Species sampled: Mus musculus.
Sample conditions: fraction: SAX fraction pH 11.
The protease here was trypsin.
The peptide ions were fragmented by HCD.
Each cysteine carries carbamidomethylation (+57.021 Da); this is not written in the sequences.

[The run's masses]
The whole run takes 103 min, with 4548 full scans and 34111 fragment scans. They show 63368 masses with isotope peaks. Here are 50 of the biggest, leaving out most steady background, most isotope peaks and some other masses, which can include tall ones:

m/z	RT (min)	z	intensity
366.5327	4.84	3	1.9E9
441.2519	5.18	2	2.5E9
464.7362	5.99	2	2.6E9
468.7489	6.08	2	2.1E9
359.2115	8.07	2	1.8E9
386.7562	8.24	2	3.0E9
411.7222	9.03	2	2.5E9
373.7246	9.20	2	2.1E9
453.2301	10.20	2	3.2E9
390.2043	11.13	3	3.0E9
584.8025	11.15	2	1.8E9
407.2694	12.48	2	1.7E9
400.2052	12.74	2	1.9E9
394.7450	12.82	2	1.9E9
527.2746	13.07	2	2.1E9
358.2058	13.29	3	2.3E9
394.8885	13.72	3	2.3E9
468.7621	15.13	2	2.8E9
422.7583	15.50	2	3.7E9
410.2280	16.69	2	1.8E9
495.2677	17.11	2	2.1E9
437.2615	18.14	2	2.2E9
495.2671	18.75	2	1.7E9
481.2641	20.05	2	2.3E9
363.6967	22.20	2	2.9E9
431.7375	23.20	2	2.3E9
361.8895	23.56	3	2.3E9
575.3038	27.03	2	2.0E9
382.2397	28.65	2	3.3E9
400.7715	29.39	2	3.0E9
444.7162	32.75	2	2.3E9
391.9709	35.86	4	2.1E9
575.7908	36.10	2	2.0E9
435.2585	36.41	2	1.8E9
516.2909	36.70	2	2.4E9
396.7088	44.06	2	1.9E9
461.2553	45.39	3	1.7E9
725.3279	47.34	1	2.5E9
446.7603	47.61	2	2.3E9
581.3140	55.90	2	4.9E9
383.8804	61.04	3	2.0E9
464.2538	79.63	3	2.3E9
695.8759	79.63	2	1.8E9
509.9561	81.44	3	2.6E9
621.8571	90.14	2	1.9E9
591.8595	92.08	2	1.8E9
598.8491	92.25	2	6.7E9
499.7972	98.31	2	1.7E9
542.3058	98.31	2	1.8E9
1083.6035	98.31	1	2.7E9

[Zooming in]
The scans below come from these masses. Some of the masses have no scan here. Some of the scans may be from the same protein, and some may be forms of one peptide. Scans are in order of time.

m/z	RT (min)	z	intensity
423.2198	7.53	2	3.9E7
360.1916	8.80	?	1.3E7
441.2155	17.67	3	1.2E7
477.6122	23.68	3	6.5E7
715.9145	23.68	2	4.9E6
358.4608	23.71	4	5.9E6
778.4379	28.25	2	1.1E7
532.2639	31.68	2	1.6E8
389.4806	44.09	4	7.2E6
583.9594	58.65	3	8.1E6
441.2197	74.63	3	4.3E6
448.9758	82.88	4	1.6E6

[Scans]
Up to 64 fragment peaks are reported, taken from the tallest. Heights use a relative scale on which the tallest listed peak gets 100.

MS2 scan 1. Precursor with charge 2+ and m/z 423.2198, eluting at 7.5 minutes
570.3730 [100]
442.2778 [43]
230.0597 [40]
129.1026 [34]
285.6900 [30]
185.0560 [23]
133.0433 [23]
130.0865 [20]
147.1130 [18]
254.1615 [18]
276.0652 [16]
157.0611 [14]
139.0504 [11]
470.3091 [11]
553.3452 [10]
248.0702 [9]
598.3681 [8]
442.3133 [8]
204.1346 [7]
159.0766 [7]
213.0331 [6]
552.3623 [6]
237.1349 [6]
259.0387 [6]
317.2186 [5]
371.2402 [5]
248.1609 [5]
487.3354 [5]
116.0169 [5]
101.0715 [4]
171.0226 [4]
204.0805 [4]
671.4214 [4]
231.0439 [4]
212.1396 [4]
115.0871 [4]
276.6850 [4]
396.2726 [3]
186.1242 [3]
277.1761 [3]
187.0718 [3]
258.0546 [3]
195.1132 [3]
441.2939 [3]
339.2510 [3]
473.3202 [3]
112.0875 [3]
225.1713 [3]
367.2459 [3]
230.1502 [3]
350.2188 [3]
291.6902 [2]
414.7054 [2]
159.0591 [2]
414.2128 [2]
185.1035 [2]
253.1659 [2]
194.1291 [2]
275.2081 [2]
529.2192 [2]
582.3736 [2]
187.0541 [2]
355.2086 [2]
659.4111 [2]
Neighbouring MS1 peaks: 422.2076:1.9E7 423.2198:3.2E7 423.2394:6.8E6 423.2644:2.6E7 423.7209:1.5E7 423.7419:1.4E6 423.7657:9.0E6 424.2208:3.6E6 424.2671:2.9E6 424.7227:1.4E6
Putative IDs:
  CDPRLGK (confidence 0.99)
Protein: Tubulin alpha chain-like 3 (Tubal3, Q3UX10)
Interpreted peaks: 147.1130 is y_1 +K, 204.1346 is y_2 +G, 317.2186 is y_3 +L, 473.3202 is y_4 +R, 570.3730 is y_5 +P, 285.6900 is y_5++, 276.0652 is b_2 +CD, 529.2192 is b_4 +PR, 129.1026 is y_1-H2O, 130.0865 is y_1-NH3, 186.1242 is y_2-H2O, 553.3452 is y_5-NH3, 277.1761 is y_5-NH3++, 258.0546 is b_2-H2O, 133.0433 is a_1, 248.0702 is a_2, 414.2128 is p-H2O++, 414.7054 is p-NH3++, 254.1615 is internal PR, 367.2459 is internal PRL, 112.0875 is imm(R-NH3)

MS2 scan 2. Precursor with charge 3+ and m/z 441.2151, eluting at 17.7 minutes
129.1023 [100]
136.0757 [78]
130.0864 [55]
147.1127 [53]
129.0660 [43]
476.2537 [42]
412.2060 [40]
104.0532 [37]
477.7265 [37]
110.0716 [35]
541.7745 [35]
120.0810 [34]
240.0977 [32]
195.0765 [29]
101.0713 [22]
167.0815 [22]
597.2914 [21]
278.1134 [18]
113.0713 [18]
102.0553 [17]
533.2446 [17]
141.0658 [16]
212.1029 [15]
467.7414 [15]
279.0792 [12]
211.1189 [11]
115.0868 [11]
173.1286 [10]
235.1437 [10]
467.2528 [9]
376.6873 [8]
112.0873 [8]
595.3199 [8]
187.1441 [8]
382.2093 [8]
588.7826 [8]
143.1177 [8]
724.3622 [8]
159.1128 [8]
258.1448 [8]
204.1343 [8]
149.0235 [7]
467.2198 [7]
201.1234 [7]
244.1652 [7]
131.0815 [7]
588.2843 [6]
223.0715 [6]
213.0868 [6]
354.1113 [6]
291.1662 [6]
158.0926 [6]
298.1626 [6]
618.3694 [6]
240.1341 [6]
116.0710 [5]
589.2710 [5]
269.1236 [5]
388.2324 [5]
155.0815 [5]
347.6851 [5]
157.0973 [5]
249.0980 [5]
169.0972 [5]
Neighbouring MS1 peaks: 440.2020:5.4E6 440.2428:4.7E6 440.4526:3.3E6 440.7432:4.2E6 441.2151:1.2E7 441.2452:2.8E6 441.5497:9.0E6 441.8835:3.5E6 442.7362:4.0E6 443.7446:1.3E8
Putative IDs:
  [-17.0265]-QQMAREYREK (confidence 0.98)
Protein: 14-3-3 protein zeta/delta (Ywhaz, P63101)
Interpreted peaks: 147.1127 is y_1 +K, 595.3199 is y_4 +YRE, 298.1626 is y_4++, 724.3622 is y_5 +E, 476.2537 is y_7++ +AR, 541.7745 is y_8++ +M, 240.0977 is b_2 +[-17.0265]-QQ, 129.1023 is y_1-H2O, 130.0864 is y_1-NH3, 258.1448 is y_2-H2O, 467.2528 is y_7-H2O++, 467.7414 is y_7-NH3++, 597.2914 is y_9-NH3++, 223.0715 is b_2-NH3, 354.1113 is b_3-NH3, 212.1029 is a_2, 101.0713 is imm(Q), 102.0553 is imm(E), 104.0532 is imm(M), 112.0873 is imm(R-NH3), 136.0757 is imm(Y)

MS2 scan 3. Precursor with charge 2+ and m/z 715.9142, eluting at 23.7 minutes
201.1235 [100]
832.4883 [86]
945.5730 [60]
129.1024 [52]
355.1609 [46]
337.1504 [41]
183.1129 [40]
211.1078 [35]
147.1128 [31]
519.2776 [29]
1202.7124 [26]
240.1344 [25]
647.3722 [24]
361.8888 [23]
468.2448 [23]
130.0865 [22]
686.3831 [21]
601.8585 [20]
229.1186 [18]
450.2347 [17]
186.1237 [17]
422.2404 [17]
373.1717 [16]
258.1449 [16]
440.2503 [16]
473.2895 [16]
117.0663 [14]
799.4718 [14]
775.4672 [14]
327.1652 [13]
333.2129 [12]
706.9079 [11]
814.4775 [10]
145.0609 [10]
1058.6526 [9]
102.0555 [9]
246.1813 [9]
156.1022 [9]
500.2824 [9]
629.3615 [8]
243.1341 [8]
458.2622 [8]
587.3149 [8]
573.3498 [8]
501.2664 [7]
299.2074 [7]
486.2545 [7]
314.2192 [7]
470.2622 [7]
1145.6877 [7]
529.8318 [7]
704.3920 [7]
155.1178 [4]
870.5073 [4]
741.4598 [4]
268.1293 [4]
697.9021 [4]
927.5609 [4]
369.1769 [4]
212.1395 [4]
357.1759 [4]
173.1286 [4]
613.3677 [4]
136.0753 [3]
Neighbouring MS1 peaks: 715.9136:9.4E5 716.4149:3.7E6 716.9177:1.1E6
Putative IDs:
  EVGSIIGKKGESVK (confidence 0.99)
Protein: Poly(rC)-binding protein 1 (Pcbp1, P60335) (or a close relative)
Interpreted peaks: 147.1128 is y_1 +K, 246.1813 is y_2 +V, 333.2129 is y_3 +S, 519.2776 is y_5 +GE, 647.3722 is y_6 +K, 775.4672 is y_7 +K, 832.4883 is y_8 +G, 945.5730 is y_9 +I, 473.2895 is y_9++, 1058.6526 is y_10 +I, 529.8318 is y_10++, 1145.6877 is y_11 +S, 573.3498 is y_11++, 1202.7124 is y_12 +G, 601.8585 is y_12++, 229.1186 is b_2 +EV, 373.1717 is b_4 +GS, 486.2545 is b_5 +I, 129.1024 is y_1-H2O, 130.0865 is y_1-NH3, 501.2664 is y_5-H2O, 629.3615 is y_6-H2O, 814.4775 is y_8-H2O, 927.5609 is y_9-H2O, 211.1078 is b_2-H2O, 268.1293 is b_3-H2O, 355.1609 is b_4-H2O, 468.2448 is b_5-H2O, 102.0555 is a_1, 201.1235 is a_2, 258.1449 is a_3, 458.2622 is a_5, 706.9079 is p-H2O++, 117.0663 is internal GS-CO, 145.0609 is internal GS, 186.1237 is internal GK, 299.2074 is internal IGK, 314.2192 is internal GKK

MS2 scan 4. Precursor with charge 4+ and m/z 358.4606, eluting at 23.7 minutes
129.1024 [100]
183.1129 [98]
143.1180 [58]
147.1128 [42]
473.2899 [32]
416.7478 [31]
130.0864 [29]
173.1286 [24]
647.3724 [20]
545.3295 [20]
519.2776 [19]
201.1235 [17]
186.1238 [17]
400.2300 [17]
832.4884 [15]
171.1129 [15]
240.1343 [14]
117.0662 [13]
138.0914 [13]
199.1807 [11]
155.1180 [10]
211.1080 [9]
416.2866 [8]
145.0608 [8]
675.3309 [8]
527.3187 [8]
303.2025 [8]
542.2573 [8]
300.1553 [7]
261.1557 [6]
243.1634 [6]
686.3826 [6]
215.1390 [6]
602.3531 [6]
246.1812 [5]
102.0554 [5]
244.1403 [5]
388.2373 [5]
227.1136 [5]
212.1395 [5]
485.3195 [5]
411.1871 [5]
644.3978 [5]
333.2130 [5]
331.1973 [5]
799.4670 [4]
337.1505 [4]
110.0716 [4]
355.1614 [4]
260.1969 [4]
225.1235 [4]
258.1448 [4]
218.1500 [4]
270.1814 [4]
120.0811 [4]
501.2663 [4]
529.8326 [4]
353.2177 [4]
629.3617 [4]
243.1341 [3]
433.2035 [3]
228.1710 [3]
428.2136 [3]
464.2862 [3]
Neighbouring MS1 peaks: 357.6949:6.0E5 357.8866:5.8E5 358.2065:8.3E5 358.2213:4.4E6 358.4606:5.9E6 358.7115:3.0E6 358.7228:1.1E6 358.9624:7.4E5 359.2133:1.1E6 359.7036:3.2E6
Same neutral mass as scan 3, in a different charge state and at about the same time. Recurring here: scan 3's y_1, y_2, y_3, y_5, y_6, y_8, y_9++ and y_10++.
Putative IDs:
  EVGSIIGKKGESVK (confidence 0.99)
Protein: Poly(rC)-binding protein 1 (Pcbp1, P60335) (or a close relative)
Interpreted peaks: 147.1128 is y_1 +K, 246.1812 is y_2 +V, 333.2130 is y_3 +S, 519.2776 is y_5 +GE, 647.3724 is y_6 +K, 388.2373 is y_7++ +K, 832.4884 is y_8 +G, 416.7478 is y_8++, 473.2899 is y_9++ +I, 529.8326 is y_10++ +I, 129.1024 is y_1-H2O, 130.0864 is y_1-NH3, 228.1710 is y_2-H2O, 501.2663 is y_5-H2O, 629.3617 is y_6-H2O, 464.2862 is y_9-H2O++, 211.1080 is b_2-H2O, 355.1614 is b_4-H2O, 102.0554 is a_1, 201.1235 is a_2, 258.1448 is a_3

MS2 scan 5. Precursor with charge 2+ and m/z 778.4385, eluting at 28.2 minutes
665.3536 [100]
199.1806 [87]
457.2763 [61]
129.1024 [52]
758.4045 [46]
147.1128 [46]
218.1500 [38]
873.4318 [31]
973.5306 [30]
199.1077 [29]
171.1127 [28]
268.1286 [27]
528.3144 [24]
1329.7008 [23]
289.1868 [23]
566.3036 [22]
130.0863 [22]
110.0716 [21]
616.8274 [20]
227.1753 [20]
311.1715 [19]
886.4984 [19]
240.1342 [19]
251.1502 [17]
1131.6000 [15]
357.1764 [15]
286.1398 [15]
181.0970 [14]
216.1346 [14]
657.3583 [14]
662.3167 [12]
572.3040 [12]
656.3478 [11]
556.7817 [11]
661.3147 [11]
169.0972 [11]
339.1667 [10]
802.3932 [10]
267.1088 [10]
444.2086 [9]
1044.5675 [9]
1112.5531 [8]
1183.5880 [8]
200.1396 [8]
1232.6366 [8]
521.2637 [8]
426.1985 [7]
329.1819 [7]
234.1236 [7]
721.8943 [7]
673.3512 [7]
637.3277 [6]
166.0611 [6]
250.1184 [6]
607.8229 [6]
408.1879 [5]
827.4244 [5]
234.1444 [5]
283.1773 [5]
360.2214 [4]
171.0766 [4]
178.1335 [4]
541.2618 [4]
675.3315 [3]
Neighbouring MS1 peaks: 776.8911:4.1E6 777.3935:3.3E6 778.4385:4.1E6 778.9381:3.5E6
Putative IDs:
  IIPTSASKTEAPAAAK (confidence 0.99)
Protein: Vesicle-associated membrane protein-associated protein B (Vapb, Q9QY76)
Interpreted peaks: 147.1128 is y_1 +K, 218.1500 is y_2 +A, 289.1868 is y_3 +A, 360.2214 is y_4 +A, 457.2763 is y_5 +P, 528.3144 is y_6 +A, 657.3583 is y_7 +E, 758.4045 is y_8 +T, 886.4984 is y_9 +K, 973.5306 is y_10 +S, 1044.5675 is y_11 +A, 1131.6000 is y_12 +S, 566.3036 is y_12++, 1232.6366 is y_13 +T, 616.8274 is y_13++, 1329.7008 is y_14 +P, 665.3536 is y_14++, 721.8943 is y_15++ +I, 227.1753 is b_2 +II, 129.1024 is y_1-H2O, 130.0863 is y_1-NH3, 200.1396 is y_2-H2O, 607.8229 is y_13-H2O++, 656.3478 is y_14-H2O++, 199.1806 is a_2, 169.0972 is internal AP, 171.1127 is internal PT-CO, 181.0970 is internal PT-H2O, 199.1077 is internal PT, 216.1346 is internal SK, 240.1342 is internal APA, 268.1286 is internal PTS-H2O, 286.1398 is internal PTS, 311.1715 is internal APAA, 357.1764 is internal PTSA, 444.2086 is internal PTSAS, 572.3040 is internal PTSASK

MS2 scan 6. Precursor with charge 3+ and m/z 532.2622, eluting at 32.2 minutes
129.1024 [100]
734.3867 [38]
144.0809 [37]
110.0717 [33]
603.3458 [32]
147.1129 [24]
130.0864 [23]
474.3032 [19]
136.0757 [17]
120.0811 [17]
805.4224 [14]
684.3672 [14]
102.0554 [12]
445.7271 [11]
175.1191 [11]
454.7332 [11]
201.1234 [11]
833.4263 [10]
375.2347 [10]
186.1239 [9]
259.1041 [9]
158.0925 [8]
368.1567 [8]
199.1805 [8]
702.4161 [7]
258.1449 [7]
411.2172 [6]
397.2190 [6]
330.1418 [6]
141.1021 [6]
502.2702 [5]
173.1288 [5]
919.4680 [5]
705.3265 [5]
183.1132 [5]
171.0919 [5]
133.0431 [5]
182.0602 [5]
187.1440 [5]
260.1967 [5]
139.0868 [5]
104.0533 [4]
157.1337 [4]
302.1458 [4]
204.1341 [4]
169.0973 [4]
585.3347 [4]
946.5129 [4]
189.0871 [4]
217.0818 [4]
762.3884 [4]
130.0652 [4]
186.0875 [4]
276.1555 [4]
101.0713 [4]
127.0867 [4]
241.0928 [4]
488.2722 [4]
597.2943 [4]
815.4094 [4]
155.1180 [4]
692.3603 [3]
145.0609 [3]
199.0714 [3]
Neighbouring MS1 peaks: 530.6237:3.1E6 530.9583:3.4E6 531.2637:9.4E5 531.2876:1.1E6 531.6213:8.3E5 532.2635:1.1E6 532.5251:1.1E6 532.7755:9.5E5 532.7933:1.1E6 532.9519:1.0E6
Putative IDs:
  GKDTSCLAERWSGK (confidence 0.90)
Protein: Protein canopy homolog 3 (Cnpy3, Q9DAU1)
Interpreted peaks: 147.1129 is y_1 +K, 204.1341 is y_2 +G, 762.3884 is y_6, 833.4263 is y_7 +A, 946.5129 is y_8 +L, 597.2943 is y_10++ +SC, 705.3265 is y_12++ +DT, 186.1239 is b_2 +GK, 129.1024 is y_1-H2O, 130.0864 is y_1-NH3, 815.4094 is y_7-H2O, 169.0973 is b_2-NH3, 102.0554 is imm(E), 133.0431 is imm(C(cam))
Probable second peptide in the scan: GSNAMEVTVR [z=2] - 145.0609 is b_2, 175.1191 is y_1, 259.1041 is b_3, 330.1418 is b_4, 375.2347 is y_3, 474.3032 is y_4, 603.3458 is y_5, 734.3867 is y_6, 805.4224 is y_7, 919.4680 is y_8

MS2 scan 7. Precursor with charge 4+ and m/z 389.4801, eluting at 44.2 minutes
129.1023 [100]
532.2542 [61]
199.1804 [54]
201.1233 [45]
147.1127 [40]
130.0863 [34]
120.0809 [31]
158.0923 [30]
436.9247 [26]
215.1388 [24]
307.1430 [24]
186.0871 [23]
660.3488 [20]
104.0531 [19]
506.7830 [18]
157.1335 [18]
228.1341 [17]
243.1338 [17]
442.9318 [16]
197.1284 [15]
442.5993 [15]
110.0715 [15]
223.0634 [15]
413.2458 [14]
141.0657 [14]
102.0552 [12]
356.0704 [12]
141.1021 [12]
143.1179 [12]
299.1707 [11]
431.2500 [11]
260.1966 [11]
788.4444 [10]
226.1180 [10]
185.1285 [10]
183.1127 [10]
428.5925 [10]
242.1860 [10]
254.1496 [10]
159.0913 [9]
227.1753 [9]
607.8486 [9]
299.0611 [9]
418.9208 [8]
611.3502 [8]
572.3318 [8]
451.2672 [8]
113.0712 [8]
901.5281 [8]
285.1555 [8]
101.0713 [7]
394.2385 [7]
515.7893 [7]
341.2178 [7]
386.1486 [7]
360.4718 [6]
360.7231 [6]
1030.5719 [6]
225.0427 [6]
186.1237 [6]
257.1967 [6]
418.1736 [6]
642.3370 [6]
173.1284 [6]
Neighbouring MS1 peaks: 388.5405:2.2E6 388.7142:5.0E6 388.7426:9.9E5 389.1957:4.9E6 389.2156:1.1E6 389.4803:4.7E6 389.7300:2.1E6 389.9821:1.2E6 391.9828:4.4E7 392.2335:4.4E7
Putative IDs:
  LINAIELKKPQCK (confidence 0.99)
Protein: Methionine--tRNA ligase, cytoplasmic (Mars1, Q68FL6)
Interpreted peaks: 147.1127 is y_1 +K, 307.1430 is y_2 +C, 532.2542 is y_4 +PQ, 660.3488 is y_5 +K, 788.4444 is y_6 +K, 901.5281 is y_7 +L, 451.2672 is y_7++, 1030.5719 is y_8 +E, 515.7893 is y_8++, 572.3318 is y_9++ +I, 607.8486 is y_10++ +A, 227.1753 is b_2 +LI, 341.2178 is b_3 +N, 129.1023 is y_1-H2O, 130.0863 is y_1-NH3, 418.1736 is y_3-NH3, 506.7830 is y_8-H2O++, 199.1804 is a_2, 299.1707 is internal INA, 386.1486 is internal PQC, 101.0713 is imm(Q), 102.0552 is imm(E)

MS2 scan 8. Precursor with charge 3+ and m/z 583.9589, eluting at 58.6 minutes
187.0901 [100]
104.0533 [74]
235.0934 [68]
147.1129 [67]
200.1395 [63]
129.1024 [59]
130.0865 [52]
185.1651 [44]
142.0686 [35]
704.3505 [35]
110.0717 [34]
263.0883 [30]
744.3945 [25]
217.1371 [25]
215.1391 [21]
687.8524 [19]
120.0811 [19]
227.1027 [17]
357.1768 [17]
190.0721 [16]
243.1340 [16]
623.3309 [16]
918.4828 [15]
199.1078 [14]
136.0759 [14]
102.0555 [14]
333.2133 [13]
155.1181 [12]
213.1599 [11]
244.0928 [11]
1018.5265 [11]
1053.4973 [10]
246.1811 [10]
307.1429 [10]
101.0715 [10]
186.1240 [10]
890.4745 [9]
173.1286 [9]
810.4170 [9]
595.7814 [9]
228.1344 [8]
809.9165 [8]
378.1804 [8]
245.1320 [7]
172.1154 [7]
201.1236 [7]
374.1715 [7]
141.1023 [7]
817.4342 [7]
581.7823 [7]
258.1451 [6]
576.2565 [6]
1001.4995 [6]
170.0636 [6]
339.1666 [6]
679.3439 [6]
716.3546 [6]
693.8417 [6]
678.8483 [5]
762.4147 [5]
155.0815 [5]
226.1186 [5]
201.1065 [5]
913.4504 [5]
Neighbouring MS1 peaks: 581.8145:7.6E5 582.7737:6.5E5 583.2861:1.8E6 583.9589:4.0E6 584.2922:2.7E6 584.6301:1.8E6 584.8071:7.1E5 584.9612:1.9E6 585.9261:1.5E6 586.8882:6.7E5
Putative IDs:
  MMLENLQQRSGESVK (confidence 0.99)
Protein: Regulator of nonsense transcripts 2 (Upf2, A2AT37)
Interpreted peaks: 147.1129 is y_1 +K, 246.1811 is y_2 +V, 333.2133 is y_3 +S, 762.4147 is y_7, 890.4745 is y_8 +Q, 1018.5265 is y_9 +Q, 623.3309 is y_11++ +NL, 687.8524 is y_12++ +E, 744.3945 is y_13++ +L, 809.9165 is y_14++ +M, 263.0883 is b_2 +MM, 129.1024 is y_1-H2O, 130.0865 is y_1-NH3, 1001.4995 is y_9-NH3, 678.8483 is y_12-H2O++, 679.3439 is y_12-NH3++, 235.0934 is a_2, 339.1666 is internal LEN-H2O, 357.1768 is internal LEN, 374.1715 is internal MLE, 101.0715 is imm(Q), 102.0555 is imm(E), 104.0533 is imm(M), 810.4170 is y_14++ M+1

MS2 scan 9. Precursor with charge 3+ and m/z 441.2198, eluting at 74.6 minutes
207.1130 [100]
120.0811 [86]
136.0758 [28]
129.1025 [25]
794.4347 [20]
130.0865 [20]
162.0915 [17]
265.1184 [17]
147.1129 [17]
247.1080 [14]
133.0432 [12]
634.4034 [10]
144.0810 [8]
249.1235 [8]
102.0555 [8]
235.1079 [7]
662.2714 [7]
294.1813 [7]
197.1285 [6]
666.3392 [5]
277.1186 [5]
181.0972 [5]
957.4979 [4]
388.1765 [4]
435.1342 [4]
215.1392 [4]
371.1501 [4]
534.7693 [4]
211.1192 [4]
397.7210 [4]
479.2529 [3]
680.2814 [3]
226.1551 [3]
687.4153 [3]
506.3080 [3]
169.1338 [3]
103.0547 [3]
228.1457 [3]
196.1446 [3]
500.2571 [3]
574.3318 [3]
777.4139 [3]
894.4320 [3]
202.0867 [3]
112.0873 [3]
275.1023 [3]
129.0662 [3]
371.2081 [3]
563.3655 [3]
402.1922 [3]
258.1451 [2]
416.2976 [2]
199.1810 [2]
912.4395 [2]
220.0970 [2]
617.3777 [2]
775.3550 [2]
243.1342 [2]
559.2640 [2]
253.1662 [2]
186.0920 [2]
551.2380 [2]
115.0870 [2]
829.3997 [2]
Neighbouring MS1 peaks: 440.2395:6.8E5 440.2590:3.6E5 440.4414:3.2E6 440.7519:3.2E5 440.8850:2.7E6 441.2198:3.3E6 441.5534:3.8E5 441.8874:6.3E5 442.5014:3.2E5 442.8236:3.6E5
Putative IDs:
  SFEYCARIFK picked at isotope +1 (confidence 0.99)
Protein: Mitochondrial Rho GTPase 1 (Rhot1, Q8BG51)
Interpreted peaks: 147.1129 is y_1 +K, 294.1813 is y_2 +F, 563.3655 is y_4 +RI, 634.4034 is y_5 +A, 794.4347 is y_6 +C, 397.7210 is y_6++, 957.4979 is y_7 +Y, 479.2529 is y_7++, 235.1079 is b_2 +SF, 129.1025 is y_1-H2O, 130.0865 is y_1-NH3, 617.3777 is y_5-NH3, 777.4139 is y_6-NH3, 534.7693 is y_8-H2O++, 207.1130 is a_2, 228.1457 is internal AR, 249.1235 is internal FE-CO, 277.1186 is internal FE, 388.1765 is internal CAR, 551.2380 is internal YCAR, 102.0555 is imm(E), 112.0873 is imm(R-NH3), 120.0811 is imm(F), 133.0432 is imm(C(cam)), 136.0758 is imm(Y)

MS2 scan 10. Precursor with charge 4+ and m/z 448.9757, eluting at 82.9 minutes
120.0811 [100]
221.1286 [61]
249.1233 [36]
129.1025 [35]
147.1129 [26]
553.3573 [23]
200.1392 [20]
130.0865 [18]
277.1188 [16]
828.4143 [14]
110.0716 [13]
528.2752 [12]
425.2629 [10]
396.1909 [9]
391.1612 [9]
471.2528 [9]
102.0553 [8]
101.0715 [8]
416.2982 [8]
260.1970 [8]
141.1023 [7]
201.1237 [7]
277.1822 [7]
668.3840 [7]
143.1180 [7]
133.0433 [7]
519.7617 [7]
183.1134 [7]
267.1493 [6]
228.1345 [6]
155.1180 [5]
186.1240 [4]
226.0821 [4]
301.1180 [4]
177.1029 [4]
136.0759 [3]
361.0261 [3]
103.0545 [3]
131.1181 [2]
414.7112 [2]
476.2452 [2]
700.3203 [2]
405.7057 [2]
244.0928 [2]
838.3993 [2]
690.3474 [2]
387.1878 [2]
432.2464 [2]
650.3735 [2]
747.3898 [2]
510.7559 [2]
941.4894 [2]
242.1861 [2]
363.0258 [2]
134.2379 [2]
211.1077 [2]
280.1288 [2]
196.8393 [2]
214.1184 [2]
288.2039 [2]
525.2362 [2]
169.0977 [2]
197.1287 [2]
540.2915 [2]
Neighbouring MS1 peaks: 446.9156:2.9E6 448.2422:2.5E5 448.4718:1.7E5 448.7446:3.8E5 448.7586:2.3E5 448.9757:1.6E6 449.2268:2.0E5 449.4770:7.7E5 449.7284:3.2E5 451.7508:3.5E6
Putative IDs:
  TFFENVNLCDHRLK (confidence 0.99)
Protein: Ubiquitin carboxyl-terminal hydrolase 24 (Usp24, B1AY13)
Interpreted peaks: 147.1129 is y_1 +K, 260.1970 is y_2 +L, 416.2982 is y_3 +R, 553.3573 is y_4 +H, 277.1822 is y_4++, 668.3840 is y_5 +D, 828.4143 is y_6 +C, 414.7112 is y_6++, 471.2528 is y_7++ +L, 528.2752 is y_8++ +N, 249.1233 is b_2 +TF, 396.1909 is b_3 +F, 525.2362 is b_4 +E, 129.1025 is y_1-H2O, 130.0865 is y_1-NH3, 242.1861 is y_2-H2O, 200.1392 is y_3-NH3++, 650.3735 is y_5-H2O, 405.7057 is y_6-H2O++, 519.7617 is y_8-NH3++, 690.3474 is y_11-H2O++, 221.1286 is a_2, 186.1240 is internal NV-CO, 214.1184 is internal NV, 226.0821 is internal EN-H2O, 228.1345 is internal NL, 244.0928 is internal EN, 277.1188 is internal FE, 391.1612 is internal FEN, 102.0553 is imm(E), 110.0716 is imm(H), 120.0811 is imm(F), 133.0433 is imm(C(cam))

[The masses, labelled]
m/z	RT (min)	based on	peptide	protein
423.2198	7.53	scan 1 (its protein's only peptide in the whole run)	CDPRLGK	Tubal3 (rests on one peptide)
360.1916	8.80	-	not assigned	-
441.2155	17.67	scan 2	[-17.0265]-QQMAREYREK	Ywhaz
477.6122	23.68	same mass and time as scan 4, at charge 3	EVGSIIGKKGESVK	Pcbp1 (or a close relative)
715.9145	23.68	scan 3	EVGSIIGKKGESVK	Pcbp1 (or a close relative)
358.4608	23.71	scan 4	EVGSIIGKKGESVK	Pcbp1 (or a close relative)
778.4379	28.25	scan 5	IIPTSASKTEAPAAAK	Vapb
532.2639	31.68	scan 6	GKDTSCLAERWSGK	Cnpy3
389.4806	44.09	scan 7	LINAIELKKPQCK	Mars1
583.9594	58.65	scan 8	MMLENLQQRSGESVK	Upf2
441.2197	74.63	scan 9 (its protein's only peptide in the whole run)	SFEYCARIFK picked at isotope +1	Rhot1 (rests on one peptide)
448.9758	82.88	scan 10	TFFENVNLCDHRLK	Usp24